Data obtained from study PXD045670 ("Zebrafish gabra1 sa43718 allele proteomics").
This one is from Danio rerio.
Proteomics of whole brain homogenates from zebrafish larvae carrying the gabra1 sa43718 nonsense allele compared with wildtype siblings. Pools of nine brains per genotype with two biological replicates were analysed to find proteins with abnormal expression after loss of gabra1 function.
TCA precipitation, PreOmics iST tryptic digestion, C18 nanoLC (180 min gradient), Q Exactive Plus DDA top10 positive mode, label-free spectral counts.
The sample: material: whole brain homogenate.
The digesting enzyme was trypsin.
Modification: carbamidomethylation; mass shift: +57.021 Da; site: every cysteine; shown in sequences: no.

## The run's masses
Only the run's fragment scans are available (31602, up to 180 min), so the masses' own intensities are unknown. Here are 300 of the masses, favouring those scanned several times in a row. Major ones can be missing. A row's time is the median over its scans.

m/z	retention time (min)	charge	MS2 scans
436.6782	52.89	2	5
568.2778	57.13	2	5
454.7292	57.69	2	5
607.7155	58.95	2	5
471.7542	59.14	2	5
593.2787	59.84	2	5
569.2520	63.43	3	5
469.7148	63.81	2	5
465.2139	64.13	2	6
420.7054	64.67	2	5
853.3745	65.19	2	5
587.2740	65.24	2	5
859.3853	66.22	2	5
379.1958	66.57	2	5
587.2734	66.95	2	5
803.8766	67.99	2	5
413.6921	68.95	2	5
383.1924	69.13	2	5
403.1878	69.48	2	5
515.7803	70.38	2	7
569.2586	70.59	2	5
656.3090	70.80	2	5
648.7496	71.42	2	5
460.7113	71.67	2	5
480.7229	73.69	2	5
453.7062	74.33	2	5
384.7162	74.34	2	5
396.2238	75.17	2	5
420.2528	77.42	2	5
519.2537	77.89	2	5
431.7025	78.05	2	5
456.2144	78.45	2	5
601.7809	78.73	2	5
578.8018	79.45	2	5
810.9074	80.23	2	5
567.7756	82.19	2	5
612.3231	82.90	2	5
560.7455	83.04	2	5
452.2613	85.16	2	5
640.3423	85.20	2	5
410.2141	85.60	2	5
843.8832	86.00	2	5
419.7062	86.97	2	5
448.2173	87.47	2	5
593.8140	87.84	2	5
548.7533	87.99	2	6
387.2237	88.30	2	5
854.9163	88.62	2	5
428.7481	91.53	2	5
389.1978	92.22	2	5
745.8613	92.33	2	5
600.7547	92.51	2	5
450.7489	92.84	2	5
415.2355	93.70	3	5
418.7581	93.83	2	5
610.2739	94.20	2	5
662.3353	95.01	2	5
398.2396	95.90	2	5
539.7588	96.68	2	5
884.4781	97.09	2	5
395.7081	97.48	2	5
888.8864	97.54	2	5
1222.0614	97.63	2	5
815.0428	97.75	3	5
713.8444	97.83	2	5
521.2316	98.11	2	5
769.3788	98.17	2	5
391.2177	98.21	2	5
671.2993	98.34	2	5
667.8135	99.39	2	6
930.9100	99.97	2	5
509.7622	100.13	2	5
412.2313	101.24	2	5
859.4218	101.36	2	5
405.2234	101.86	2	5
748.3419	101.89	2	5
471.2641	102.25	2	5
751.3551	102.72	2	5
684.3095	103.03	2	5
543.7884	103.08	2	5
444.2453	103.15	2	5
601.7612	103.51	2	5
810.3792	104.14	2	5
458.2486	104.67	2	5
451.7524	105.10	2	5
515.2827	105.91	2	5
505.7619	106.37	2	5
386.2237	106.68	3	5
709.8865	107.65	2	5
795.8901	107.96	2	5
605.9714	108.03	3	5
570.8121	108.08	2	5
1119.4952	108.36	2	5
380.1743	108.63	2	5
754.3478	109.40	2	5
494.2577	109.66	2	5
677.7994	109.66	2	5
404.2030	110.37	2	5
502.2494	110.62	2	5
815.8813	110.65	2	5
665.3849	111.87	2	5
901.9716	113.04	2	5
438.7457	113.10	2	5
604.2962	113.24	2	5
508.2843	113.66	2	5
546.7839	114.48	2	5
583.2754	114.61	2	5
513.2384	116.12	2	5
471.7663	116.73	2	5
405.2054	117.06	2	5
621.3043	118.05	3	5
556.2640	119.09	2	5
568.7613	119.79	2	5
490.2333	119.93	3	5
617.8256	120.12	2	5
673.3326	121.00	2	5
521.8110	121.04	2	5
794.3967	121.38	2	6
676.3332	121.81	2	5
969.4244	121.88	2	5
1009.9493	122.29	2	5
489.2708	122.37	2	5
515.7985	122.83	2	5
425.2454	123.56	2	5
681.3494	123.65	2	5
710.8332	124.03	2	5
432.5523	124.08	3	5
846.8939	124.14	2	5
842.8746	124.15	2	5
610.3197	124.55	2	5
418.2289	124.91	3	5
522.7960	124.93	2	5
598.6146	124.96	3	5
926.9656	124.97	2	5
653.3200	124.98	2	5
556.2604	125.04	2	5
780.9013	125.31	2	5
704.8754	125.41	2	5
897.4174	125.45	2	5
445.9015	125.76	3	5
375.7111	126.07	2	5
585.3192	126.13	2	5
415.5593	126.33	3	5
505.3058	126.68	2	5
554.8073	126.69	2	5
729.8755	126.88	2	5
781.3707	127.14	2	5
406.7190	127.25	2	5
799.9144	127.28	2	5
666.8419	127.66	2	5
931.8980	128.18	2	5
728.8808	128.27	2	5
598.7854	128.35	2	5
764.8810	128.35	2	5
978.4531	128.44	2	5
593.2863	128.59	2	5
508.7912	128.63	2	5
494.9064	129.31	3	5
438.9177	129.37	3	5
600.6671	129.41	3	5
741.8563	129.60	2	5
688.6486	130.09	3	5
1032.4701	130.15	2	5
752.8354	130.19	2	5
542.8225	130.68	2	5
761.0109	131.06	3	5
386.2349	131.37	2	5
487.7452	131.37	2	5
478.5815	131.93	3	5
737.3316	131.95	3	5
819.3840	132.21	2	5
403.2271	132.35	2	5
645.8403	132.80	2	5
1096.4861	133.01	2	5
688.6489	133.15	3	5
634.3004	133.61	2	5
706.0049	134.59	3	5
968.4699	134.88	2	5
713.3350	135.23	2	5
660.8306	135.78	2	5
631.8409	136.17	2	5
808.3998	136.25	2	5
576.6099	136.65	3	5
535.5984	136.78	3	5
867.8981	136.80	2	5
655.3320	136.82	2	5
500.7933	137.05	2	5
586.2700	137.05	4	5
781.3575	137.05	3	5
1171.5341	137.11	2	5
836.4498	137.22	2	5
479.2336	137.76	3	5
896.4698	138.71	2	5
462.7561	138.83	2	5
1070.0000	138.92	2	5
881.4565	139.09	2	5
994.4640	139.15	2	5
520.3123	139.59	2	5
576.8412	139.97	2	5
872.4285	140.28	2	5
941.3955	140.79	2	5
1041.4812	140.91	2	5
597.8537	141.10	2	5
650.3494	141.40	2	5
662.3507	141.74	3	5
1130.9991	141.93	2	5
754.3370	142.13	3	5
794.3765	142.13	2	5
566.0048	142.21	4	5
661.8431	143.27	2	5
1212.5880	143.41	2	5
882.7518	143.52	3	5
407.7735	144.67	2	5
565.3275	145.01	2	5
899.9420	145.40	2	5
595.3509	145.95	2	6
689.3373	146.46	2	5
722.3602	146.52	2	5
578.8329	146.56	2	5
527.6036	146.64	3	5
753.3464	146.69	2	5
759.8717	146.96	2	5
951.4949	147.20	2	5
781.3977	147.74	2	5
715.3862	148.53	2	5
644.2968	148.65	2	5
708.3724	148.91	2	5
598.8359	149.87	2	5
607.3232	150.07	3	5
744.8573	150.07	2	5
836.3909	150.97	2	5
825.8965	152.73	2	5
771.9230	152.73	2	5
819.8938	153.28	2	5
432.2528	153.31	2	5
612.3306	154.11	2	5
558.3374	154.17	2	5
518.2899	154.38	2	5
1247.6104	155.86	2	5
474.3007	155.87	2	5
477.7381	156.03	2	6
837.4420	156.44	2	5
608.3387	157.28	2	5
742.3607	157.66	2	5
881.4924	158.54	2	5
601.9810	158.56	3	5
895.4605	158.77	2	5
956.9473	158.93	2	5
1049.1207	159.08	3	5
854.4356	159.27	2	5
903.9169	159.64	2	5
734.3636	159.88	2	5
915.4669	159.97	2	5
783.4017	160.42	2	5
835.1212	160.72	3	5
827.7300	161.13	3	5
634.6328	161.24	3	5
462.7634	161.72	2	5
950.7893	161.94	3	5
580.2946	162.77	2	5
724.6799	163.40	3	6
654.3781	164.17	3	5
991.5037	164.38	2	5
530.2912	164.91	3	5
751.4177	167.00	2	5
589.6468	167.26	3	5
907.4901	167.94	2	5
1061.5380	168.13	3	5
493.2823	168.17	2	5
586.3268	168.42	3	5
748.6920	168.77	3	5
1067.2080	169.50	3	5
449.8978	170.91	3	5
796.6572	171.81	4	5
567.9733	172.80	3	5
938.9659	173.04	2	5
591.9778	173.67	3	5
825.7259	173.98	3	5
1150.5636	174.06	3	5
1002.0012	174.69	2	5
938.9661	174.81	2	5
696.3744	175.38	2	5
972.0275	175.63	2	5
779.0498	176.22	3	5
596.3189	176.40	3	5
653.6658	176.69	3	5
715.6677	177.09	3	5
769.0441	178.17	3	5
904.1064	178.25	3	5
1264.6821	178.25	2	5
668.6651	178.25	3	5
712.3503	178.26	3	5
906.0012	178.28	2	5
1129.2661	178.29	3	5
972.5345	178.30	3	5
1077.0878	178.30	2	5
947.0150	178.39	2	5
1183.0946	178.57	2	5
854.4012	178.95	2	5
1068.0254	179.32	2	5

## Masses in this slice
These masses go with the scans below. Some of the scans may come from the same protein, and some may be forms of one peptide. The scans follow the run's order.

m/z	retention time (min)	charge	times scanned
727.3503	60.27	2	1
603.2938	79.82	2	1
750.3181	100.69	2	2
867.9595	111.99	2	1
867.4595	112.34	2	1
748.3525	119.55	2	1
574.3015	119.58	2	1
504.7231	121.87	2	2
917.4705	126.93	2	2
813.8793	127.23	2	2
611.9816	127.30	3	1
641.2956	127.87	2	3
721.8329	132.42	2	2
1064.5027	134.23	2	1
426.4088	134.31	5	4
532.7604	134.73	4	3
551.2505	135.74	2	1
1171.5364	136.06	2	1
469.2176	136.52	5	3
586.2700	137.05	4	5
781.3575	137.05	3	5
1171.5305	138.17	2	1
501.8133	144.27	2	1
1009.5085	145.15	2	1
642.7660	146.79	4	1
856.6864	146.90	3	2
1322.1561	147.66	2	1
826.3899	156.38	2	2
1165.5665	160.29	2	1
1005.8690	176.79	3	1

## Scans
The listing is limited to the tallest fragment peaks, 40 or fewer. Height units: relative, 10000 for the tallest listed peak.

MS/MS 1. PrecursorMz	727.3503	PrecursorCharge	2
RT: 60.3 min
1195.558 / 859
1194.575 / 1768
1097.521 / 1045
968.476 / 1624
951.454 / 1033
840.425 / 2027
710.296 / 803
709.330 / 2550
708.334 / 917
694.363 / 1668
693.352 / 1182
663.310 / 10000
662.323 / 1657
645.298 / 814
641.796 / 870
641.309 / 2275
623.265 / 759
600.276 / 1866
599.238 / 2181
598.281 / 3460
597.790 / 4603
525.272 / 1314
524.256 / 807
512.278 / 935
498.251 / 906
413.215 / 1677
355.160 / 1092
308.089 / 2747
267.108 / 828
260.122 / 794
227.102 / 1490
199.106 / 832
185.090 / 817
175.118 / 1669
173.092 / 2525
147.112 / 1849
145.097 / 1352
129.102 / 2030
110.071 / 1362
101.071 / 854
Fragment annotation: 597.790 (y(10) 2+) | 173.092 (b(2)) | 641.309 (y(11) 2+) | 129.102 (y(1)-H2O) | 840.425 (y(7)) | 147.112 (y(1)) | 1194.575 (y(10)) | 413.215 (y(3)) | 968.476 (y(8)) | 110.071 (H immonium) | 145.097 (a(2)) | 355.160 (internal PEQ) | 1097.521 (y(9)) | 951.454 (y(8)-NH3) | 512.278 (y(4)) | 101.071 (Q immonium) | 645.298 (b(12)-H2O 2+) | 260.122 (b(3))
Candidates, best first:
1) TASPEQAQEVHEK [0.99]
Source protein: Triosephosphate isomerase A (tpi1a, Q1MTI4)

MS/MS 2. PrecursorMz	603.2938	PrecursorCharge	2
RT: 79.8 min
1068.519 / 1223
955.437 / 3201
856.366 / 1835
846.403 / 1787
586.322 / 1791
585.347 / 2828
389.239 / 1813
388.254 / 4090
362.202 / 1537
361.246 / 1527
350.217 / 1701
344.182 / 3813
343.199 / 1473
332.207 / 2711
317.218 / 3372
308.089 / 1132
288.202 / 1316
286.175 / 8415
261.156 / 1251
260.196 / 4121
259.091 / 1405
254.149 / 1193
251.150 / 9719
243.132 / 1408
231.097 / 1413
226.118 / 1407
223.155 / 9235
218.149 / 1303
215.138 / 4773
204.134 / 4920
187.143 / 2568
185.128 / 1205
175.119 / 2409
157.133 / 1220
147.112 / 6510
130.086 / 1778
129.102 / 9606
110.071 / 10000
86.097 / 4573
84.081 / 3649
Fragment annotation: 110.071 (H immonium) | 251.150 (b(2)) | 129.102 (y(1)-H2O) | 223.155 (a(2)) | 147.112 (y(1)) | 86.097 (L/I immonium) | 84.081 (K-NH3 immonium) | 955.437 (y(8)) | 332.207 (b(3)-H2O) | 856.366 (y(7)) | 130.086 (y(1)-NH3) | 350.217 (b(3)) | 362.202 (y(3)) | 261.156 (y(2)) | 1068.519 (y(9))
Candidates, best first:
1) HLVYESDTNK [0.99]
Source protein: Calumenin-A (calua, Q6IQP3)

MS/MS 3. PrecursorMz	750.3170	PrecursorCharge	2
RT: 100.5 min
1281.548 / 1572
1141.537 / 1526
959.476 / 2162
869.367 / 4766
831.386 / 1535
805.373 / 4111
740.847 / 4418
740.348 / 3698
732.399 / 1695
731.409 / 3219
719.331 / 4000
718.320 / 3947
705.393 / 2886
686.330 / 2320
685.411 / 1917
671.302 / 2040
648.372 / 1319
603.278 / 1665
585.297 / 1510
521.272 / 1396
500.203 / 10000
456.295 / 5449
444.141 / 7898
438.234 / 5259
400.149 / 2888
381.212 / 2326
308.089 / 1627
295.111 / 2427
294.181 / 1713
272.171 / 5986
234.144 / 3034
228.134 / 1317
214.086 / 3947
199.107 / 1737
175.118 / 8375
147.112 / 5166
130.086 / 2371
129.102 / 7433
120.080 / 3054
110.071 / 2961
Fragment annotation: 129.102 (y(1)-H2O) | 147.112 (y(1)) | 869.367 (y(7)) | 805.373 (y(7)-CH4SO) | 718.320 (precursor-CH4SO 2+) | 120.080 (F immonium) | 234.144 (y(2)) | 110.071 (H immonium) | 295.111 (b(2)) | 130.086 (y(1)-NH3) | 381.212 (y(3))
Candidates, best first:
1) FM[Oxidation]AQHPEM[Oxidation]DFSK [0.90]
Source protein: Nuclear migration protein nudC (nudc, Q7ZVD2)

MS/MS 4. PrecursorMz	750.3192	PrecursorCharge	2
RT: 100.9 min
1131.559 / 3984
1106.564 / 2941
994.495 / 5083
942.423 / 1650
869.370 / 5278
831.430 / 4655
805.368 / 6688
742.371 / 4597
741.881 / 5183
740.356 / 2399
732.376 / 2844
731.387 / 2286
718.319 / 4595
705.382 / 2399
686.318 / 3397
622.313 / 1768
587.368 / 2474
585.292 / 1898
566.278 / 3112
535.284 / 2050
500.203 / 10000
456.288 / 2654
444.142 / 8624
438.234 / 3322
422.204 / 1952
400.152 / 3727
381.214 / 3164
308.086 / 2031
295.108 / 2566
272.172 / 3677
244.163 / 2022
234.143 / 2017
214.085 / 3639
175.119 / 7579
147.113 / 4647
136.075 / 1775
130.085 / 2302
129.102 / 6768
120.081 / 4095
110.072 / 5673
Same precursor as scan 3 and at about the same time. The peaks in common include that scan's b(2), y(1), y(2), y(3) and y(7).
Fragment annotation: 129.102 (y(1)-H2O) | 805.368 (y(7)-CH4SO) | 110.072 (H immonium) | 869.370 (y(7)) | 147.113 (y(1)) | 718.319 (precursor-CH4SO 2+) | 120.081 (F immonium) | 381.214 (y(3)) | 295.108 (b(2)) | 130.085 (y(1)-NH3) | 234.143 (y(2))
Candidates, best first:
1) FM[Oxidation]AQHPEM[Oxidation]DFSK [0.90]
Source protein: Nuclear migration protein nudC (nudc, Q7ZVD2)

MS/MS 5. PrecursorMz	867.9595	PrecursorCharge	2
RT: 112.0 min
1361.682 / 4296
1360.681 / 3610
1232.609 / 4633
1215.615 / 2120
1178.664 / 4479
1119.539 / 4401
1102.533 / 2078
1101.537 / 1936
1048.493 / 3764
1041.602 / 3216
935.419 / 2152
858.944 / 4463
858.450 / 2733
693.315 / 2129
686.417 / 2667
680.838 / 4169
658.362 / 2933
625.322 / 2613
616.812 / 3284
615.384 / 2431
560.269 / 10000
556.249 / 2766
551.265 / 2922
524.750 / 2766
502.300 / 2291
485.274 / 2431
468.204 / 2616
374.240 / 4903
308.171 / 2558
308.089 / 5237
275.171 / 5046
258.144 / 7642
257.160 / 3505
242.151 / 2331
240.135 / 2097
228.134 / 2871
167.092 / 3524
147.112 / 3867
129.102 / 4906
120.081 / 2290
Fragment annotation: 560.269 (b(10) 2+) | 258.144 (y(2)-NH3) | 275.171 (y(2)) | 129.102 (y(1)-H2O) | 374.240 (y(3)) | 1232.609 (b(11)) | 1178.664 (y(10)) | 858.944 (precursor-NH3 2+) | 1119.539 (b(10)) | 1361.682 (b(12) iso1) | 680.838 (b(12) 2+) | 147.112 (y(1)) | 1048.493 (b(9)) | 1360.681 (b(12)) | 257.160 (y(2)-H2O) | 616.812 (b(11) 2+) | 1041.602 (y(9)) | 658.362 (y(11) 2+) | 551.265 (b(10)-H2O 2+) | 228.134 (internal QV) | 524.750 (b(9) 2+) | 556.249 (b(5)) | 858.450 (precursor-H2O 2+) | 686.417 (y(6)) | 468.204 (b(8) 2+) | 485.274 (y(4)-NH3) | 615.384 (y(5)) | 242.151 (internal QL) | 502.300 (y(4)) | 120.081 (F immonium) | 935.419 (b(8)) | 693.315 (b(6)) | 1102.533 (b(10)-H2O iso1) | 1101.537 (b(10)-H2O)
Candidates, best first:
1) EAFAHHNQLALQVQK selected as M+1 [0.99]
Source protein: Nuclear migration protein nudC (nudc, Q7ZVD2)

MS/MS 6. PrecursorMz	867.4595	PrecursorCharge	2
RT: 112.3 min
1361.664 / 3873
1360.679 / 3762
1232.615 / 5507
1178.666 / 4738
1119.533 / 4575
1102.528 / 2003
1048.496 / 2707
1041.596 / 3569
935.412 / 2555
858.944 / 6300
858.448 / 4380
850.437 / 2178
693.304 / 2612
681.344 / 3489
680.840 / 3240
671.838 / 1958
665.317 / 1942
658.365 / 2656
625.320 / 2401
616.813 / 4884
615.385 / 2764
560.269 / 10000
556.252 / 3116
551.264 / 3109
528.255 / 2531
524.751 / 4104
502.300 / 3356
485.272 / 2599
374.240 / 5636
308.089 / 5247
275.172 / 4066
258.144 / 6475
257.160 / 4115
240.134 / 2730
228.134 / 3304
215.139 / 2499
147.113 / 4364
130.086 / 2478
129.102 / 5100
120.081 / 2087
Fragment annotation: 560.269 (b(10) 2+) | 258.144 (y(2)-NH3) | 858.944 (precursor-NH3 2+) | 374.240 (y(3)) | 1232.615 (b(11)) | 129.102 (y(1)-H2O) | 616.813 (b(11) 2+) | 1178.666 (y(10)) | 1119.533 (b(10)) | 858.448 (precursor-H2O 2+) | 147.113 (y(1)) | 257.160 (y(2)-H2O) | 524.751 (b(9) 2+) | 275.172 (y(2)) | 1360.679 (b(12)) | 1041.596 (y(9)) | 681.344 (b(12) 2+ iso1) | 502.300 (y(4)) | 228.134 (internal QV) | 680.840 (b(12) 2+) | 556.252 (b(5)) | 551.264 (b(10)-H2O 2+) | 615.385 (y(5)) | 1048.496 (b(9)) | 658.365 (y(11) 2+) | 693.304 (b(6)) | 485.272 (y(4)-NH3) | 935.412 (b(8)) | 528.255 (a(5)) | 130.086 (y(1)-NH3) | 120.081 (F immonium) | 671.838 (b(12)-H2O 2+) | 665.317 (a(6))
Candidates, best first:
1) EAFAHHNQLALQVQK [0.99]
Source protein: Nuclear migration protein nudC (nudc, Q7ZVD2)

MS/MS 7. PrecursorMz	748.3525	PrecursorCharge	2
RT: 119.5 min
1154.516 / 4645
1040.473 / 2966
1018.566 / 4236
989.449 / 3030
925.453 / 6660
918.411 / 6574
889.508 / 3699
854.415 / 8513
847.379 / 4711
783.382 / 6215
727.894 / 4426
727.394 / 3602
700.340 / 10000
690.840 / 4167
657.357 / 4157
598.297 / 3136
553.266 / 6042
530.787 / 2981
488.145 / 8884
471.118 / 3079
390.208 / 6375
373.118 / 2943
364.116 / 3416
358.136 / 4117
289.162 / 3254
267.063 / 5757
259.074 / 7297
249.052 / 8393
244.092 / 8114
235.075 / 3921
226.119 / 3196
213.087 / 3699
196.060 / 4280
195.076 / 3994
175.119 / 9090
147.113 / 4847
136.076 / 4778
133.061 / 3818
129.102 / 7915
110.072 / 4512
Fragment annotation: 175.119 (y(1)) | 390.208 (y(3)) | 289.162 (y(2)) | 598.297 (b(5)-NH3)
Candidates, best first:
1) KPNFQTEM[Oxidation]NTNR [0.90]
Source protein: Uncharacterized protein fgl2b (fgl2b, A0ACD6B6X4)

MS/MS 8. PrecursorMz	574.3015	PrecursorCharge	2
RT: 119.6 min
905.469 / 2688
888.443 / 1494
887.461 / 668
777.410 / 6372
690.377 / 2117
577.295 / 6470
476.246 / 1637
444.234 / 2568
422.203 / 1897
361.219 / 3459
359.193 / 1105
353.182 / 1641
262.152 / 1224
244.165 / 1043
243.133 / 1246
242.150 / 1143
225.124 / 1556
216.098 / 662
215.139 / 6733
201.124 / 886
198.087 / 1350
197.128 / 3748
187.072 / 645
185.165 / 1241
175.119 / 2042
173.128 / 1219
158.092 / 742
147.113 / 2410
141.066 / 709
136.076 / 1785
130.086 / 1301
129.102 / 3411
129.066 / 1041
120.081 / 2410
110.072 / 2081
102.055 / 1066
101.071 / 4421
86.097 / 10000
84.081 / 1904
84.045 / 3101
Fragment annotation: 86.097 (L/I immonium) | 215.139 (a(2)) | 577.295 (y(5)) | 777.410 (y(7)) | 101.071 (Q immonium) | 361.219 (y(3)) | 84.045 (E-H2O immonium) | 905.469 (y(8)) | 444.234 (y(8)-H2O 2+) | 690.377 (y(6)) | 175.119 (y(1)) | 353.182 (b(3)-H2O) | 476.246 (y(4)) | 225.124 (b(2)-H2O) | 888.443 (y(8)-NH3) | 198.087 (internal QS-H2O) | 243.133 (b(2)) | 262.152 (y(2)) | 173.128 (internal SI-CO) | 242.150 (internal IQ) | 102.055 (a(1)) | 201.124 (internal SI) | 158.092 (y(1)-NH3) | 887.461 (y(8)-H2O) | 216.098 (internal QS)
Candidates, best first:
1) EIQSITDVSR [0.99]
Source protein: Potassium/chloride cotransporter kcc2 (slc12a5b, M1EVR1)

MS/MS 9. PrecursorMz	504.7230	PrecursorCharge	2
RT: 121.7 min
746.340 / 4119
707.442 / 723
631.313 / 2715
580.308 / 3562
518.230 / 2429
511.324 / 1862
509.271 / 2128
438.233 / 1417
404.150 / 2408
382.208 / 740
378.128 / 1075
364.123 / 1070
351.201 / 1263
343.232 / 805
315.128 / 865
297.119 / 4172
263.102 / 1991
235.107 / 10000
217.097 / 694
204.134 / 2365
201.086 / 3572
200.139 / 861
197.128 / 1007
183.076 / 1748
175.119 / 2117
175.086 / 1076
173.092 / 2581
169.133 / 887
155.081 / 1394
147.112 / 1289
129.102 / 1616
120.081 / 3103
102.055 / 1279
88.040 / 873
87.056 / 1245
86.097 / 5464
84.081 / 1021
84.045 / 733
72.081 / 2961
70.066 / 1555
Fragment annotation: 235.107 (a(2)) | 86.097 (L/I immonium) | 746.340 (y(6)) | 120.081 (F immonium) | 631.313 (y(5)) | 518.230 (y(4)) | 175.119 (y(1)) | 263.102 (b(2)) | 87.056 (N immonium) | 378.128 (b(3)) | 88.040 (a(1))
Candidates, best first:
1) DFDLNNDR [0.99]
Source protein: Calumenin-A (calua, Q6IQP3)
Likely interfering peptide: EANLAASFGK (2+, m/z 504.26): 147.112 (y(1)) | 201.086 (b(2)) | 204.134 (y(2)) | 315.128 (b(3)) | 351.201 (y(3)) | 438.233 (y(4)) | 509.271 (y(5)) | 580.308 (y(6))

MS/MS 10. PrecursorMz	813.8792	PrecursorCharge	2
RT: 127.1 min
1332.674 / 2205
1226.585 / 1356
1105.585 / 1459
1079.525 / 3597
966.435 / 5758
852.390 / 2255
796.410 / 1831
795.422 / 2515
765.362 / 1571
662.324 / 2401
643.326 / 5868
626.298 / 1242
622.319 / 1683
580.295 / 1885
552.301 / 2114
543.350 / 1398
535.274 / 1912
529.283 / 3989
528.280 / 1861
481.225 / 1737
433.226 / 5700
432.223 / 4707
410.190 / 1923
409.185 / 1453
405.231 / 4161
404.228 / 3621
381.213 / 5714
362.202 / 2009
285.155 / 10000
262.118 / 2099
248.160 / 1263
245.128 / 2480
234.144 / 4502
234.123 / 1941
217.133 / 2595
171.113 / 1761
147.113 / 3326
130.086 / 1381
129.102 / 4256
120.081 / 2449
Fragment annotation: 966.435 (y(9)) | 129.102 (y(1)-H2O) | 1079.525 (y(10)) | 147.113 (y(1)) | 120.081 (F immonium) | 662.324 (y(12) 2+) | 852.390 (y(8)) | 765.362 (y(7)) | 130.086 (y(1)-NH3) | 1226.585 (y(11))
Candidates, best first:
1) ESSPFINSSTSDVEK [0.99]
Source protein: Potassium/chloride cotransporter kcc2 (slc12a5b, M1EVR1)

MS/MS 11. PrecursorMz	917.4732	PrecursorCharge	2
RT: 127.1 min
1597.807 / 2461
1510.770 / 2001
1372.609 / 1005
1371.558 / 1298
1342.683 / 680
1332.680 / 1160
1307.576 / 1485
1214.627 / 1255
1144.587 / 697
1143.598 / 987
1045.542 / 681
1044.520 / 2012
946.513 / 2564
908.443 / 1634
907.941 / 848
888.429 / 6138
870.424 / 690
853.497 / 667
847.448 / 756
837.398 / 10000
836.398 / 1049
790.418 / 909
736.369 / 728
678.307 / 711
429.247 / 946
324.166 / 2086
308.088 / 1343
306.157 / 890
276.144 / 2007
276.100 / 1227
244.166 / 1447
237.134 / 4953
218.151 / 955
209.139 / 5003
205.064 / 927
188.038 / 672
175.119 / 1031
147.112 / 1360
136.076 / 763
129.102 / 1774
Fragment annotation: 888.429 (y(8)) | 209.139 (a(2)) | 237.134 (b(2)) | 946.513 (b(11)) | 1597.807 (y(17)) | 324.166 (b(3)) | 1044.520 (y(10)) | 1510.770 (y(16)) | 129.102 (y(1)-H2O) | 147.112 (y(1)) | 1214.627 (y(12)) | 1143.598 (y(11)) | 218.151 (y(2)) | 790.418 (b(9)) | 306.157 (b(3)-H2O) | 847.448 (b(10)) | 870.424 (y(8)-H2O) | 1342.683 (y(14))
Candidates, best first:
1) HVSPAGAAVGVPLSEDEAK [0.99]
Source protein: Bifunctional purine biosynthesis protein ATIC (atic, B3DKL0)

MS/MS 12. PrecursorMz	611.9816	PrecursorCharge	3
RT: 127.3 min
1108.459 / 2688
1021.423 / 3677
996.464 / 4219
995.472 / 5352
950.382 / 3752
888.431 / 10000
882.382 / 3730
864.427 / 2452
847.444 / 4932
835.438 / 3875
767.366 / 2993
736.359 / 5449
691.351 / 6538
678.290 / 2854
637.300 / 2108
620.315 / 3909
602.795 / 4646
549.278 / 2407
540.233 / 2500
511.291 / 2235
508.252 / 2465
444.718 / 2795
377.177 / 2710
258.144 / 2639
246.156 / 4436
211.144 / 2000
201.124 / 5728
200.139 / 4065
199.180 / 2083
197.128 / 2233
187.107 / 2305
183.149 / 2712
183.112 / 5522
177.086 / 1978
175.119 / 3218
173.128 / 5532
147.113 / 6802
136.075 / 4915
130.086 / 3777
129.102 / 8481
Same neutral mass as scan 11, at another charge and at about the same time. Recurring here: scan 11's b(10), y(1) and y(8).
Fragment annotation: 888.431 (y(8)) | 129.102 (y(1)-H2O) | 147.113 (y(1)) | 691.351 (b(8)) | 201.124 (y(2)-NH3) | 847.444 (b(10)) | 200.139 (y(2)-H2O) | 620.315 (b(7)) | 130.086 (y(1)-NH3) | 678.290 (y(6)) | 444.718 (y(8) 2+) | 549.278 (b(6))
Candidates, best first:
1) HVSPAGAAVGVPLSEDEAK [0.90]
Source protein: Bifunctional purine biosynthesis protein ATIC (atic, B3DKL0)

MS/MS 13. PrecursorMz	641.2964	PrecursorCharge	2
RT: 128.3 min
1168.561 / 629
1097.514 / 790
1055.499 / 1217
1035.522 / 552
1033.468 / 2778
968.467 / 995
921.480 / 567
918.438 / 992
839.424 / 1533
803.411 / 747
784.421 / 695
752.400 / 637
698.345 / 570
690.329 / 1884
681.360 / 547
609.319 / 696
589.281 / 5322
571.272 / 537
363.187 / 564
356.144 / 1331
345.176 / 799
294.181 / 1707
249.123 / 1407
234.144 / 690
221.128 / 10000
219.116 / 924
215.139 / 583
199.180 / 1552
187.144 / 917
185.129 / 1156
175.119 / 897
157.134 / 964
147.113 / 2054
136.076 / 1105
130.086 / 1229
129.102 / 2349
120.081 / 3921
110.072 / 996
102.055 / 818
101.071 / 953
Fragment annotation: 221.128 (a(2)) | 589.281 (y(5)) | 120.081 (F immonium) | 1033.468 (y(9)) | 129.102 (y(1)-H2O) | 147.113 (y(1)) | 690.329 (y(6)) | 249.123 (b(2)) | 356.144 (internal PEE) | 130.086 (y(1)-NH3) | 918.438 (y(8)) | 187.144 (internal LT-CO) | 102.055 (E immonium) | 345.176 (y(3)-H2O) | 803.411 (y(7)) | 234.144 (y(2)) | 215.139 (internal LT) | 363.187 (y(3)) | 571.272 (y(5)-H2O)
Candidates, best first:
1) TFDDLTPEESK [0.99]
Source protein: Calumenin-A (calua, Q6IQP3)

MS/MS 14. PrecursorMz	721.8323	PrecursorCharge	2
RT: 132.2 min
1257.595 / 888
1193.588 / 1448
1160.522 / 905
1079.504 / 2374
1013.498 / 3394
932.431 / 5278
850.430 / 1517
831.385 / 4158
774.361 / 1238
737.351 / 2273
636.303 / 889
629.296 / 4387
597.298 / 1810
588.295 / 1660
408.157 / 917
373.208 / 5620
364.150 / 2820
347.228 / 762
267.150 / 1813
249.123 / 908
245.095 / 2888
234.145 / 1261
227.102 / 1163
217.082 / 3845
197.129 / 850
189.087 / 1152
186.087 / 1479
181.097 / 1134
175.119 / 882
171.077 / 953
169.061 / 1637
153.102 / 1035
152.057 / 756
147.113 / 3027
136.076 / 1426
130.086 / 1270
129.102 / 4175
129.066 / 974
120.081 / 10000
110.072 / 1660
Fragment annotation: 120.081 (F immonium) | 373.208 (y(3)) | 932.431 (y(10)) | 129.102 (y(1)-H2O) | 831.385 (y(9)) | 217.082 (b(2)) | 147.113 (y(1)) | 364.150 (b(3)) | 1079.504 (y(11)) | 588.295 (y(6)) | 130.086 (y(1)-NH3) | 774.361 (y(8)) | 227.102 (internal PE) | 189.087 (a(2)) | 129.066 (internal GA) | 249.123 (internal FT)
Candidates, best first:
1) TDFFTGGESGAPEK [0.90]
Source protein: Nuclear migration protein nudC (nudc, Q7ZVD2)
Likely interfering peptide: GQPM[Oxidation]YLTCELSK (2+, m/z 721.83): 186.087 (b(2)) | 234.145 (y(2)) | 347.228 (y(3)) | 636.303 (y(5)) | 737.351 (y(6)) | 850.430 (y(7)) | 1013.498 (y(8))

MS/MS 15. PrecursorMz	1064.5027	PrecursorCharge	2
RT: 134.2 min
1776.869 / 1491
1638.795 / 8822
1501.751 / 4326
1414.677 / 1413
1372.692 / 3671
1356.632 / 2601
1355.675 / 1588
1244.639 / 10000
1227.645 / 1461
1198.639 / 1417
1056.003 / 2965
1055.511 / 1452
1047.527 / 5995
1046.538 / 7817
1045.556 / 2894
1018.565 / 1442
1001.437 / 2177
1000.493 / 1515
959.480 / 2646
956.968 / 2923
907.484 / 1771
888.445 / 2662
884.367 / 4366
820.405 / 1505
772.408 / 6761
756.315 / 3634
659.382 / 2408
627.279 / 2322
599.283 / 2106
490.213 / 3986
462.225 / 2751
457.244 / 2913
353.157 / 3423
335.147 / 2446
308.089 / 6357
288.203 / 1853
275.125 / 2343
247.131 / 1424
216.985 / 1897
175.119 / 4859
Fragment annotation: 1244.639 (y(10)) | 1638.795 (y(13)) | 772.408 (y(6)) | 175.119 (y(1)) | 884.367 (b(7)) | 1501.751 (y(12)) | 490.213 (b(4)) | 1372.692 (y(11)) | 756.315 (b(6)) | 353.157 (b(3)) | 1056.003 (precursor-NH3 2+) | 956.968 (y(15) 2+) | 888.445 (y(14) 2+) | 1356.632 (b(11)) | 335.147 (b(3)-H2O) | 275.125 (internal HH) | 627.279 (b(5)) | 599.283 (a(5)) | 288.203 (y(2)) | 1355.675 (y(11)-NH3) | 1055.511 (precursor-H2O 2+) | 1018.565 (y(8)) | 247.131 (internal HH-CO)
Candidates, best first:
1) SQHHHEQPEFVPYSHLR [0.90]
Source protein: Cytochrome c oxidase subunit 6A1, mitochondrial isoform X1 (cox6a1, A0AC58G6A6)

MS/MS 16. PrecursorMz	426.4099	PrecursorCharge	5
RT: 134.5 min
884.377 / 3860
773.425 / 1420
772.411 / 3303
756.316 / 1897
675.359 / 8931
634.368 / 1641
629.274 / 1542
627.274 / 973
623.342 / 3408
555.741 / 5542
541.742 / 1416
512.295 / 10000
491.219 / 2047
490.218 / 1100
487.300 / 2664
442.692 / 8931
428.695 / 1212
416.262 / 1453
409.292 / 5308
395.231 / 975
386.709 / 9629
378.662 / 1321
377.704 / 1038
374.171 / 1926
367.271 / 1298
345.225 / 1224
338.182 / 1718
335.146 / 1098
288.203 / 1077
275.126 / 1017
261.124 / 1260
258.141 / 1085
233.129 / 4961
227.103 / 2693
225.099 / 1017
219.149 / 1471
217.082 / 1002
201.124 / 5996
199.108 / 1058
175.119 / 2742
The same neutral mass as scan 15, at another charge and at about the same time. Shared peaks include that scan's b(4), b(5), b(6), b(7), y(1), y(2) and y(6).
Fragment annotation: 512.295 (y(4)) | 386.709 (y(6) 2+) | 442.692 (b(7) 2+) | 675.359 (y(5)) | 555.741 (b(9) 2+) | 233.129 (internal PY-CO) | 884.377 (b(7)) | 772.411 (y(6)) | 175.119 (y(1)) | 227.103 (internal PE) | 491.219 (b(8) 2+) | 374.171 (internal PEF) | 756.316 (b(6)) | 338.182 (y(5) 2+) | 629.274 (b(10) 2+) | 378.662 (b(6) 2+) | 261.124 (internal PY) | 490.218 (b(4)) | 335.146 (b(3)-H2O) | 258.141 (y(6) 3+) | 288.203 (y(2)) | 199.108 (internal PE-CO) | 377.704 (y(6)-H2O 2+) | 275.126 (internal HH) | 225.099 (internal SH) | 627.274 (b(5))
Candidates, best first:
1) SQHHHEQPEFVPYSHLR [0.99]
Source protein: Cytochrome c oxidase subunit 6A1, mitochondrial isoform X1 (cox6a1, A0AC58G6A6)

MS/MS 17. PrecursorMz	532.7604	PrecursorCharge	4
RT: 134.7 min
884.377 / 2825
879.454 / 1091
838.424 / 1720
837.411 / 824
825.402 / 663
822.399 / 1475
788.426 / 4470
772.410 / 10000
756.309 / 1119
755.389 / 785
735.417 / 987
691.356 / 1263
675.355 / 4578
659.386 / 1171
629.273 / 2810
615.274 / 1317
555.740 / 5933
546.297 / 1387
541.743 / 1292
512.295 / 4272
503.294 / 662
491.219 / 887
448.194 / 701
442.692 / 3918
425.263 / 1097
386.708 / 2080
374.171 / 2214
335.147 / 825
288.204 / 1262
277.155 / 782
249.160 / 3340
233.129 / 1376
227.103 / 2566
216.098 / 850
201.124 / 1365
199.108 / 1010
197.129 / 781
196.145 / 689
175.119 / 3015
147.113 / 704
Same neutral mass as scan 16, at another charge and at about the same time. The peaks in common include scan 16's b(9) 2+, b(10) 2+, y(1), y(2), y(4), y(5), y(6) and y(6) 2+.
Fragment annotation: 772.410 (y(6)) | 555.740 (b(9) 2+) | 675.355 (y(5)) | 512.295 (y(4)) | 442.692 (b(7) 2+) | 175.119 (y(1)) | 884.377 (b(7)) | 629.273 (b(10) 2+) | 227.103 (internal PE) | 374.171 (internal PEF) | 386.708 (y(6) 2+) | 288.204 (y(2)) | 425.263 (y(3)) | 199.108 (internal PE-CO) | 491.219 (b(8) 2+) | 216.098 (b(2)) | 335.147 (b(3)-H2O) | 755.389 (y(6)-NH3) | 197.129 (internal VP)
Candidates, best first:
1) SQHHHEQPEFVPYSHLR [0.99]
Source protein: Cytochrome c oxidase subunit 6A1, mitochondrial isoform X1 (cox6a1, A0AC58G6A6)

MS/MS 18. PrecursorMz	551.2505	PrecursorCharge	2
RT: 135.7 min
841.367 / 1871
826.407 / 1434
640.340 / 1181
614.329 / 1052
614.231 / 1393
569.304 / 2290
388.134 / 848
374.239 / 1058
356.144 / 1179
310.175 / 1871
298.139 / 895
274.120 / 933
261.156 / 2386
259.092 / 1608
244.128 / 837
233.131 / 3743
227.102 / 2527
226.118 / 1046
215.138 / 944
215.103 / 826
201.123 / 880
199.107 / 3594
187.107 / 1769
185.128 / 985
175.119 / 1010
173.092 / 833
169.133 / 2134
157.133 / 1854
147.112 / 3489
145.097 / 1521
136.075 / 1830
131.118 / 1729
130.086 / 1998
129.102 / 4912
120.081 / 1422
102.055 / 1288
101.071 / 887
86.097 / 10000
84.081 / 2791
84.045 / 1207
Fragment annotation: 86.097 (L/I immonium) | 129.102 (y(1)-H2O) | 233.131 (a(2)) | 147.112 (y(1)) | 84.081 (K-NH3 immonium) | 130.086 (y(1)-NH3) | 310.175 (y(2)) | 841.367 (y(6)) | 136.075 (Y immonium) | 102.055 (E immonium) | 84.045 (E-H2O immonium)
Candidates, best first:
1) M[Oxidation]ISWEEYK [0.90]
Source protein: Calumenin-A (calua, Q6IQP3)

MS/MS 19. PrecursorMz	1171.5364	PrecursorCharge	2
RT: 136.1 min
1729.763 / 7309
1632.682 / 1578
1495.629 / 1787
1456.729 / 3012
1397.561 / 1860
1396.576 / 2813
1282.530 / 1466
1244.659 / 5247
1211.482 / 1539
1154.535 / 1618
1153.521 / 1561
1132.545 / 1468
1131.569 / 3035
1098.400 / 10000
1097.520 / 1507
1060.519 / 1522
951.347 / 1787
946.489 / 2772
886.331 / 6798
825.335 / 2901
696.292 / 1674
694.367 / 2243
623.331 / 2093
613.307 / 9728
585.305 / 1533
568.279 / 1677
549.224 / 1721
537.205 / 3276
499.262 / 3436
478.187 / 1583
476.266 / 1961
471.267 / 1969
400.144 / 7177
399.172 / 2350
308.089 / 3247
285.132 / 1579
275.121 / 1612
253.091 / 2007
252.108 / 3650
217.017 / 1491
Fragment annotation: 1098.400 (y(9)) | 613.307 (b(5)) | 1729.763 (y(15)) | 400.144 (y(3)) | 886.331 (y(7)) | 1244.659 (b(11)) | 252.108 (internal HN) | 499.262 (b(4)) | 537.205 (y(4)) | 1131.569 (b(10)) | 1456.729 (b(13)) | 1396.576 (y(12)) | 946.489 (b(8)) | 253.091 (internal HD) | 471.267 (a(4)) | 1495.629 (y(13)) | 285.132 (internal FH) | 1632.682 (y(14)) | 1211.482 (y(10)) | 1060.519 (b(9)) | 1282.530 (y(11))
Candidates, best first:
1) TLFHNPHVNALPDGYEHHDE [0.99]
Source protein: Cytochrome c oxidase subunit 6A1, mitochondrial isoform X1 (cox6a1, A0AC58G6A6)

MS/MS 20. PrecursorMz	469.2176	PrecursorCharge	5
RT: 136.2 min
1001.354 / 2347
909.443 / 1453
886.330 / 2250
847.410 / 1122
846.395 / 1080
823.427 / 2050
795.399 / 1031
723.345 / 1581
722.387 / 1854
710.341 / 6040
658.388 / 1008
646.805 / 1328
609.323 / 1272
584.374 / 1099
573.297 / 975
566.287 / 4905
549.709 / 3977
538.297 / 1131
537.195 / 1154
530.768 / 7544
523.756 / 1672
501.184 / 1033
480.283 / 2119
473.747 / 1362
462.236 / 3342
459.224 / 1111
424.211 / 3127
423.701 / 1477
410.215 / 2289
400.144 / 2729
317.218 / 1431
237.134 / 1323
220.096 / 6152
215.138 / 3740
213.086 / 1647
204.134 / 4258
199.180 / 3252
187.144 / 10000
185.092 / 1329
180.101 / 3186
The same neutral mass as scan 19, at another charge and at about the same time. Shared peaks include that scan's y(3), y(4) and y(7).
Fragment annotation: 187.144 (a(2)) | 530.768 (b(9) 2+) | 566.287 (b(10) 2+) | 549.709 (y(9) 2+) | 215.138 (b(2)) | 424.211 (b(7) 2+) | 400.144 (y(3)) | 1001.354 (y(8)) | 886.330 (y(7)) | 213.086 (internal PD) | 473.747 (b(8) 2+) | 185.092 (internal PD-CO) | 237.134 (internal HV) | 537.195 (y(4)) | 847.410 (b(7)) | 501.184 (y(8) 2+)
Candidates, best first:
1) TLFHNPHVNALPDGYEHHDE [0.99]
Source protein: Cytochrome c oxidase subunit 6A1, mitochondrial isoform X1 (cox6a1, A0AC58G6A6)
Likely interfering peptide: LM[Oxidation]VHNWEYLGK (3+, m/z 469.24): 204.134 (y(2)) | 317.218 (y(3)) | 480.283 (y(4)) | 609.323 (y(5)) | 795.399 (y(6)) | 909.443 (y(7))

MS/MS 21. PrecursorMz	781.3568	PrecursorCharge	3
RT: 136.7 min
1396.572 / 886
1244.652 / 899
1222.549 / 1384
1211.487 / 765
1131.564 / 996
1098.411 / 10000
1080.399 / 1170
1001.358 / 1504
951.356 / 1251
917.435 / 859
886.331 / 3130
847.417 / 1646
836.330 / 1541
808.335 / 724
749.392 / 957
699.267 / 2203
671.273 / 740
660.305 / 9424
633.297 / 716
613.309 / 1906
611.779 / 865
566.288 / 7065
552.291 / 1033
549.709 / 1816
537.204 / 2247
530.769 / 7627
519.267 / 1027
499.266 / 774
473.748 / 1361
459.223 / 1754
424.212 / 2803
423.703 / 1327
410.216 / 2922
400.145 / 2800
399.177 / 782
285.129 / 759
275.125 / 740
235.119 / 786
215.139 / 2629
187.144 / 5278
Same neutral mass as scan 20, at another charge. Recurring here: scan 20's b(8) 2+, b(9) 2+, b(10) 2+, y(3), y(4), y(7), y(8) and y(9) 2+.
Fragment annotation: 1098.411 (y(9)) | 530.769 (b(9) 2+) | 566.288 (b(10) 2+) | 187.144 (a(2)) | 886.331 (y(7)) | 424.212 (b(7) 2+) | 400.145 (y(3)) | 215.139 (b(2)) | 537.204 (y(4)) | 699.267 (internal PDGYEH) | 613.309 (b(5)) | 549.709 (y(9) 2+) | 847.417 (b(7)) | 1001.358 (y(8)) | 473.748 (b(8) 2+) | 1080.399 (y(9)-H2O) | 519.267 (internal PHVNA) | 1131.564 (b(10)) | 1244.652 (b(11)) | 1396.572 (y(12)) | 235.119 (internal PH) | 399.177 (internal FHN) | 499.266 (b(4)) | 1211.487 (y(10)) | 275.125 (internal HH) | 808.335 (y(14)-NH3 2+)
Candidates, best first:
1) TLFHNPHVNALPDGYEHHDE [0.99]
Source protein: Cytochrome c oxidase subunit 6A1, mitochondrial isoform X1 (cox6a1, A0AC58G6A6)

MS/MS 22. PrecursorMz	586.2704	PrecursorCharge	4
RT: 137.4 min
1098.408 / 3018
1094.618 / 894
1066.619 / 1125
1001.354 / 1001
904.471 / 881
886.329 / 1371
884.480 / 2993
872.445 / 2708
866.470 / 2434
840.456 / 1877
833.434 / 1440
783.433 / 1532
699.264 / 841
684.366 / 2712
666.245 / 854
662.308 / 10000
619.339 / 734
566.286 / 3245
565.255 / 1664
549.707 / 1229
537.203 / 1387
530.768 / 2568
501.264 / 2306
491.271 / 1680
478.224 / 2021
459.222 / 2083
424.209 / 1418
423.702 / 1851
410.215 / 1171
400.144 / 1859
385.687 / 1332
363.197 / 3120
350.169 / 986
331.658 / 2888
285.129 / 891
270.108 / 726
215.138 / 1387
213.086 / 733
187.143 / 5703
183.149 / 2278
The same neutral mass as scan 20, in a different charge state. Shared peaks include scan 20's b(7) 2+, b(9) 2+, b(10) 2+, y(3), y(4), y(7), y(8) and y(9) 2+.
Fragment annotation: 187.143 (a(2)) | 566.286 (b(10) 2+) | 1098.408 (y(9)) | 530.768 (b(9) 2+) | 400.144 (y(3)) | 424.209 (b(7) 2+) | 215.138 (b(2)) | 537.203 (y(4)) | 886.329 (y(7)) | 549.707 (y(9) 2+) | 1001.354 (y(8)) | 666.245 (y(5)) | 270.108 (internal PDG)
Candidates, best first:
1) TLFHNPHVNALPDGYEHHDE [0.99]
Source protein: Cytochrome c oxidase subunit 6A1, mitochondrial isoform X1 (cox6a1, A0AC58G6A6)

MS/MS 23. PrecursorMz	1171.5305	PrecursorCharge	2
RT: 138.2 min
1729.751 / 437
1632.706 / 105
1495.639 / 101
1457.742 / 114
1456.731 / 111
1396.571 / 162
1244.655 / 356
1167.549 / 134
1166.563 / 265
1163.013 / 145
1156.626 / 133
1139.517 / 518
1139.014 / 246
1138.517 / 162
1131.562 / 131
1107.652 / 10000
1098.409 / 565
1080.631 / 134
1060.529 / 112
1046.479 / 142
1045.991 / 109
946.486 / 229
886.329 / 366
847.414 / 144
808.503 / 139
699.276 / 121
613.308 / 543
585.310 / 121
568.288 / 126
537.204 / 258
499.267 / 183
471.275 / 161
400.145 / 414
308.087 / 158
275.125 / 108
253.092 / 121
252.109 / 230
Same neutral mass as scan 21, in a different charge state. Shared peaks include that scan's b(7), b(10), b(11), y(3), y(4), y(7), y(9) and y(12).
Fragment annotation: 1098.409 (y(9)) | 613.308 (b(5)) | 1729.751 (y(15)) | 400.145 (y(3)) | 886.329 (y(7)) | 1244.655 (b(11)) | 537.204 (y(4)) | 946.486 (b(8)) | 499.267 (b(4)) | 1396.571 (y(12)) | 1163.013 (precursor-NH3 2+) | 847.414 (b(7)) | 1131.562 (b(10)) | 699.276 (internal PDGYEH) | 585.310 (a(5)) | 1457.742 (b(13) iso1) | 1060.529 (b(9)) | 1456.731 (b(13)) | 1632.706 (y(14)) | 1495.639 (y(13))
Candidates, best first:
1) TLFHNPHVNALPDGYEHHDE [0.99]
Source protein: Cytochrome c oxidase subunit 6A1, mitochondrial isoform X1 (cox6a1, A0AC58G6A6)

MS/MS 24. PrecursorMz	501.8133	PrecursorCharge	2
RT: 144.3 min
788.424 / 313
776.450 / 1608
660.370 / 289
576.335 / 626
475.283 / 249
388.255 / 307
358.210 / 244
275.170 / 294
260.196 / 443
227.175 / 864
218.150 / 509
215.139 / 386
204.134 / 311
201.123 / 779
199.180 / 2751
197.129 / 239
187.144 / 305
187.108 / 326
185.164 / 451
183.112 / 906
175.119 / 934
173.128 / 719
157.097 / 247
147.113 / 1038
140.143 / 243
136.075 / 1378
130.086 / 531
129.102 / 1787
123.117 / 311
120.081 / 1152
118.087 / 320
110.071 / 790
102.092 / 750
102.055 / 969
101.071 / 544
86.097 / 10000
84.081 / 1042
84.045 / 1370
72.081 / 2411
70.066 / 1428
Fragment annotation: 86.097 (L/I immonium) | 199.180 (a(2)) | 129.102 (y(1)-H2O) | 776.450 (y(7)) | 84.045 (Q-NH3 immonium) | 84.081 (K-NH3 immonium) | 147.113 (y(1)) | 183.112 (internal LS-H2O) | 227.175 (b(2)) | 201.123 (internal LS) | 173.128 (internal LS-CO) | 576.335 (y(5)) | 101.071 (Q immonium) | 130.086 (y(1)-NH3) | 260.196 (y(2)) | 215.139 (internal LT) | 388.255 (y(3)) | 187.144 (internal LT-CO) | 475.283 (y(4)) | 197.129 (internal LT-H2O)
Candidates, best first:
1) LLSLTSQLK [0.99]
Source protein: Potassium/chloride cotransporter kcc2 (slc12a5b, M1EVR1)

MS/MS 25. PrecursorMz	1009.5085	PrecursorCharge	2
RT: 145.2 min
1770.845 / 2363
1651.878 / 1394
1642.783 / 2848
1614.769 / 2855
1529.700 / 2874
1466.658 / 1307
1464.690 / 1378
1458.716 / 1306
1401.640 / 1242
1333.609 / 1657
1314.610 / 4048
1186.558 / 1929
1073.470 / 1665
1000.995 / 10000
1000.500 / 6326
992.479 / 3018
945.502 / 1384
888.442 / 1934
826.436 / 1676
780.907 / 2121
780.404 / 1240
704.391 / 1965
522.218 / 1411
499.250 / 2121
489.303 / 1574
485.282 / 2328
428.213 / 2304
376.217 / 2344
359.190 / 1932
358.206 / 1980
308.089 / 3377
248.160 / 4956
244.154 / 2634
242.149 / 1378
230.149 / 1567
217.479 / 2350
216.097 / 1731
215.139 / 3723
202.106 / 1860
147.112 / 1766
Fragment annotation: 1000.995 (precursor-NH3 2+) | 1000.500 (precursor-H2O 2+) | 248.160 (y(2)) | 1314.610 (b(11)) | 215.139 (a(2)) | 1529.700 (b(13)) | 1642.783 (b(14)) | 1770.845 (b(15)) | 376.217 (y(3)) | 485.282 (internal RLQS) | 780.907 (y(13) 2+ iso1) | 358.206 (y(3)-H2O) | 704.391 (y(6)) | 888.442 (y(15) 2+) | 359.190 (y(3)-NH3) | 1186.558 (b(10)) | 147.112 (y(1)) | 216.097 (internal QS) | 1073.470 (b(9)) | 489.303 (y(4)) | 230.149 (y(2)-H2O) | 242.149 (internal LQ) | 1401.640 (b(12)) | 780.404 (y(13) 2+)
Candidates, best first:
1) ELTDEEAERLQSQLQTK [0.99]
Source protein: Nuclear migration protein nudC (nudc, Q7ZVD2)

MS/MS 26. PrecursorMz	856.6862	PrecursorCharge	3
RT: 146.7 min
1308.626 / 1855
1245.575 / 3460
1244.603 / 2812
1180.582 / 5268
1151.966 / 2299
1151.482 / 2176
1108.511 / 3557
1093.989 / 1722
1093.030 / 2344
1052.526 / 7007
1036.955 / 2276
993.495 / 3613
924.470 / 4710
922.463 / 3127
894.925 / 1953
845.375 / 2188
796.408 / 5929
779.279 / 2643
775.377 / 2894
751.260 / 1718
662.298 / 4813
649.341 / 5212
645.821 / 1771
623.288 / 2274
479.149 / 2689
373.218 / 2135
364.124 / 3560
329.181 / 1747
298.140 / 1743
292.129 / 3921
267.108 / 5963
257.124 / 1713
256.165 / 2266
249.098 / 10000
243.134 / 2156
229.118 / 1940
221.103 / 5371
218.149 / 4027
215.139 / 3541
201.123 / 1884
Fragment annotation: 249.098 (b(2)-H2O) | 267.108 (b(2)) | 662.298 (y(6)) | 218.149 (y(2)) | 993.495 (y(9)) | 364.124 (b(3)-H2O) | 1108.511 (y(10)) | 1245.575 (y(11)) | 922.463 (y(8)) | 775.377 (y(7)) | 479.149 (b(4)-H2O) | 779.279 (b(13)-H2O 2+) | 623.288 (y(11) 2+) | 1151.482 (y(20) 2+) | 201.123 (y(2)-NH3) | 329.181 (y(3)-H2O) | 751.260 (b(7)-H2O)
Candidates, best first:
1) EHDDGTNFEYDHDAFLGEEEAK [0.90]
Source protein: Calumenin-A (calua, Q6IQP3)

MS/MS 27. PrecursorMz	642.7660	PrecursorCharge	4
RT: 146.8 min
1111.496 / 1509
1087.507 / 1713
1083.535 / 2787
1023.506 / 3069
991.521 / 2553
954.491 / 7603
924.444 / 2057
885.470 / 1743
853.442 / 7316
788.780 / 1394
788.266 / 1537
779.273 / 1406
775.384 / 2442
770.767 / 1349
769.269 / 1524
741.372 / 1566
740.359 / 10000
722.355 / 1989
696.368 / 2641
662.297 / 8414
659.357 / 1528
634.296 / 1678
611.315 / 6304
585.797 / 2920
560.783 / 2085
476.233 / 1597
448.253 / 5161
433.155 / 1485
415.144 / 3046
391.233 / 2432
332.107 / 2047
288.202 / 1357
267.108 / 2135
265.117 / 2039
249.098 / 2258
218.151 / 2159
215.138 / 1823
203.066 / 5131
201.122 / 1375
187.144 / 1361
The same neutral mass as scan 26, in a different charge state and at about the same time. The peaks in common include that scan's b(2), y(2), y(6) and y(7).
Fragment annotation: 662.297 (y(6)) | 775.384 (y(7)) | 249.098 (b(2)-H2O) | 218.151 (y(2)) | 267.108 (b(2)) | 476.233 (y(4)) | 769.269 (b(7)) | 779.273 (b(13)-H2O 2+) | 201.122 (y(2)-NH3)
Candidates, best first:
1) EHDDGTNFEYDHDAFLGEEEAK [0.90]
Source protein: Calumenin-A (calua, Q6IQP3)
Likely interfering peptide: SDETIEYGPFK (2+, m/z 643.30): 203.066 (b(2)) | 332.107 (b(3)) | 391.233 (y(3)) | 433.155 (b(4)) | 448.253 (y(4)) | 611.315 (y(5)) | 740.359 (y(6)) | 853.442 (y(7)) | 954.491 (y(8)) | 1083.535 (y(9))

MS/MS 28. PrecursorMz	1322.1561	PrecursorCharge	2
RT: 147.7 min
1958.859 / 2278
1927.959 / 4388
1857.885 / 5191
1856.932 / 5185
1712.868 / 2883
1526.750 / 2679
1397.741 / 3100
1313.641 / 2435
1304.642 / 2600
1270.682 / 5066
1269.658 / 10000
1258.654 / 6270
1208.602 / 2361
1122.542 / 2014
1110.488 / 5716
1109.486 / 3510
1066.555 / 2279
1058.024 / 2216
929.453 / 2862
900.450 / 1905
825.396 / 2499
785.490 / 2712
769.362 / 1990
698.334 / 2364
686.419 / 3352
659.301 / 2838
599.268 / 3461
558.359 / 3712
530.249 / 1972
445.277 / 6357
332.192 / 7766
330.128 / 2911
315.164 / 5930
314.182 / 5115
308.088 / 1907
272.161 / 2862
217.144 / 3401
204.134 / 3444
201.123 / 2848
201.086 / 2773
Fragment annotation: 1269.658 (y(11)) | 332.192 (y(3)) | 445.277 (y(4)) | 315.164 (y(3)-NH3) | 1856.932 (y(17)) | 314.182 (y(3)-H2O) | 1927.959 (y(18)) | 558.359 (y(5)) | 599.268 (b(6)-H2O) | 204.134 (y(2)) | 686.419 (y(6)) | 1397.741 (y(12)) | 330.128 (internal AEE) | 1712.868 (y(15)) | 272.161 (b(3)) | 201.123 (b(2)) | 201.086 (internal AE) | 785.490 (y(7)) | 1313.641 (precursor-NH3 2+) | 698.334 (b(7)-H2O) | 769.362 (b(8)-H2O) | 530.249 (b(5)) | 900.450 (y(16) 2+)
Candidates, best first:
1) SIAEESVAGSGEEKPEEEVQLIQGK [0.99]
Source protein: Potassium/chloride cotransporter kcc2 (slc12a5b, M1EVR1)

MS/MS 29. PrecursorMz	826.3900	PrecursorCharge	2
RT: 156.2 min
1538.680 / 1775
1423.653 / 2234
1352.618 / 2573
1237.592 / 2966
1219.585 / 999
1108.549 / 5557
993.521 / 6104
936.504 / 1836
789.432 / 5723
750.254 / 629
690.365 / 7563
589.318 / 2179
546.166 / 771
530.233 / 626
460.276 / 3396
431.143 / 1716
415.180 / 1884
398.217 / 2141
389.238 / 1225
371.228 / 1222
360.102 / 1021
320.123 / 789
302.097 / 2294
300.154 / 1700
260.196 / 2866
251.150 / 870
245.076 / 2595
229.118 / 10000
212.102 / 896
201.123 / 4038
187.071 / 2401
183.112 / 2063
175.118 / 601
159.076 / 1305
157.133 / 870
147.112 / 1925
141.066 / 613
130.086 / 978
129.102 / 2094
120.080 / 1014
Fragment annotation: 229.118 (b(2)) | 690.365 (y(6)) | 993.521 (y(9)) | 789.432 (y(7)) | 1108.549 (y(10)) | 201.123 (a(2)) | 460.276 (y(4)) | 1237.592 (y(11)) | 260.196 (y(2)) | 245.076 (internal DE) | 1352.618 (y(12)) | 187.071 (internal DA) | 302.097 (internal DAD) | 1423.653 (y(13)) | 589.318 (y(5)) | 129.102 (y(1)-H2O) | 147.112 (y(1)) | 415.180 (b(4)) | 936.504 (y(8)) | 1538.680 (y(14)) | 431.143 (internal DADE) | 300.154 (b(3)) | 159.076 (internal DA-CO) | 389.238 (y(3)) | 371.228 (y(3)-H2O) | 360.102 (internal DED) | 120.080 (F immonium) | 1219.585 (y(11)-H2O) | 130.086 (y(1)-NH3) | 320.123 (internal DGF)
Candidates, best first:
1) IDADEDGFVTEAELK [0.99]
Source protein: Calumenin-A (calua, Q6IQP3)

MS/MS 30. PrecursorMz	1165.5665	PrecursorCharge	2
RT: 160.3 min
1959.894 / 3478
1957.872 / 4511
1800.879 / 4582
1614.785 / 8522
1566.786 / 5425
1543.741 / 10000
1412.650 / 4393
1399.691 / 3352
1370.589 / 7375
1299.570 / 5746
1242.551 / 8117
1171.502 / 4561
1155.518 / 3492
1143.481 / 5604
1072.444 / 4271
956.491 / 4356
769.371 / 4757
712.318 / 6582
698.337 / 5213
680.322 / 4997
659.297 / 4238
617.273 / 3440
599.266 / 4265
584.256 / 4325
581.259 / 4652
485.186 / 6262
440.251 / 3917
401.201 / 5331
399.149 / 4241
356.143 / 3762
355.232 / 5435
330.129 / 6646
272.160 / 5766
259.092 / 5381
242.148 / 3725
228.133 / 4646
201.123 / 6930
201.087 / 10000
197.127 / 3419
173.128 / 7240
Compared with scan 28, this peptide measures about 313.18 Da lighter. Recurring here: scan 28's b(2) and b(3). Moved by the same mass: scan 28's y(11) to 956.491 (y(8) here), y(15) to 1399.691 (y(12) here), y(17) to 1543.741 (y(14) here), y(18) to 1614.785 (y(15) here).
Fragment annotation: 1543.741 (y(14)) | 1614.785 (y(15)) | 173.128 (a(2)) | 201.123 (b(2)) | 330.129 (internal AEE) | 485.186 (internal PEEE) | 272.160 (b(3)) | 355.232 (y(3)-H2O) | 401.201 (b(4)) | 698.337 (b(7)-H2O) | 769.371 (b(8)-H2O) | 228.133 (internal VAG) | 1800.879 (y(17)) | 1957.872 (b(19)) | 956.491 (y(8)) | 584.256 (internal PEEEV) | 599.266 (b(6)-H2O) | 356.143 (internal PEE) | 617.273 (b(6)) | 1399.691 (y(12))
Candidates, best first:
1) SIAEESVAGSGEEKPEEEVQLI [0.90]
Source protein: Potassium/chloride cotransporter kcc2 (slc12a5b, M1EVR1)

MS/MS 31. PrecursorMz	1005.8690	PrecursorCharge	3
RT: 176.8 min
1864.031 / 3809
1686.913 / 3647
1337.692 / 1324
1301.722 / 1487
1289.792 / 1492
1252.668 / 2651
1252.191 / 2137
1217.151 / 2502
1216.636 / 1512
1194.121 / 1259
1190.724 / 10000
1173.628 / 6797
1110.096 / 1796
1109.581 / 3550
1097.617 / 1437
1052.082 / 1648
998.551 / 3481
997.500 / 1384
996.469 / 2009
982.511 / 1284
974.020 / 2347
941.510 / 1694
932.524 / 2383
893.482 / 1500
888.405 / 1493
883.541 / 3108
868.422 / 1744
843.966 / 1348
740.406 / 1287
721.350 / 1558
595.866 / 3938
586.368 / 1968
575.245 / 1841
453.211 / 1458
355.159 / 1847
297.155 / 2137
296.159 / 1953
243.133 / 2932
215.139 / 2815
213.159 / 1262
Fragment annotation: 1173.628 (y(10)) | 1686.913 (y(16)) | 1109.581 (y(21) 2+) | 243.133 (b(2)) | 215.139 (a(2)) | 586.368 (y(5)) | 296.159 (b(3)-H2O) | 941.510 (y(18)-NH3 2+) | 1052.082 (y(20) 2+) | 1216.636 (y(23) 2+) | 893.482 (y(17) 2+) | 1301.722 (y(11)) | 843.966 (y(16) 2+)
Candidates, best first:
1) ELAAQADVDGFLVGGASLKPEFVDIINAR [0.90]
Source protein: Triosephosphate isomerase A (tpi1a, Q1MTI4)

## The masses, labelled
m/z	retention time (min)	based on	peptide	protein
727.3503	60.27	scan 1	TASPEQAQEVHEK	tpi1a
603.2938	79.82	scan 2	HLVYESDTNK	calua
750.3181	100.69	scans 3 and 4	FM[Oxidation]AQHPEM[Oxidation]DFSK	nudc
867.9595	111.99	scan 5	EAFAHHNQLALQVQK selected as M+1	nudc
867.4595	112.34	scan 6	EAFAHHNQLALQVQK	nudc
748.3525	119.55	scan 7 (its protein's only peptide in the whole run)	KPNFQTEM[Oxidation]NTNR	fgl2b (rests on one peptide)
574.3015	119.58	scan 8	EIQSITDVSR	slc12a5b
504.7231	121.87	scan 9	DFDLNNDR	calua
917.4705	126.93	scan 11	HVSPAGAAVGVPLSEDEAK	atic
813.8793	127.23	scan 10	ESSPFINSSTSDVEK	slc12a5b
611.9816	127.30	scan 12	HVSPAGAAVGVPLSEDEAK	atic
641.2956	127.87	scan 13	TFDDLTPEESK	calua
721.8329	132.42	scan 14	TDFFTGGESGAPEK	nudc
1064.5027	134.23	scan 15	SQHHHEQPEFVPYSHLR	cox6a1
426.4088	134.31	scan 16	SQHHHEQPEFVPYSHLR	cox6a1
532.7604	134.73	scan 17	SQHHHEQPEFVPYSHLR	cox6a1
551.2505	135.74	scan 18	M[Oxidation]ISWEEYK	calua
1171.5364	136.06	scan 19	TLFHNPHVNALPDGYEHHDE	cox6a1
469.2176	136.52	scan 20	TLFHNPHVNALPDGYEHHDE	cox6a1
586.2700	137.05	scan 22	TLFHNPHVNALPDGYEHHDE	cox6a1
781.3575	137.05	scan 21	TLFHNPHVNALPDGYEHHDE	cox6a1
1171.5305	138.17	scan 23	TLFHNPHVNALPDGYEHHDE	cox6a1
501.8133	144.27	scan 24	LLSLTSQLK	slc12a5b
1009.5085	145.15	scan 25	ELTDEEAERLQSQLQTK	nudc
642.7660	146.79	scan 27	EHDDGTNFEYDHDAFLGEEEAK	calua
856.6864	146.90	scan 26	EHDDGTNFEYDHDAFLGEEEAK	calua
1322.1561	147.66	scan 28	SIAEESVAGSGEEKPEEEVQLIQGK	slc12a5b
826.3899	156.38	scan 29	IDADEDGFVTEAELK	calua
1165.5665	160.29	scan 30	SIAEESVAGSGEEKPEEEVQLI	slc12a5b
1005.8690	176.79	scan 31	ELAAQADVDGFLVGGASLKPEFVDIINAR	tpi1a

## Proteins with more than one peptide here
- Scans 1 and 31: 2 peptides of Triosephosphate isomerase A (tpi1a, Q1MTI4). These scans cover residues 175-187 and 219-247 of its 248 residues.
- Scans 2, 9, 13, 18, 26, 27 and 29: 6 peptides of Calumenin-A (calua, Q6IQP3). These scans cover residues 38-70, 80-94, 115-130 and 272-281 of its 315 residues.
- Scans 3, 4, 5, 6, 14 and 25: 4 peptides of Nuclear migration protein nudC (nudc, Q7ZVD2). These scans cover residues 38-51, 55-69, 108-124 and 318-329 of its 333 residues.
- Scans 8, 10, 24, 28 and 30: 5 peptides of Potassium/chloride cotransporter kcc2 (slc12a5b, M1EVR1). These scans cover residues 25-39, 695-703, 933-942 and 958-982 of its 1117 residues.
- Scans 15, 16, 17, 19, 20, 21, 22 and 23: 2 peptides of Cytochrome c oxidase subunit 6A1, mitochondrial isoform X1 (cox6a1, A0AC58G6A6). These scans cover residues 111-127 and 141-160 of its 160 residues.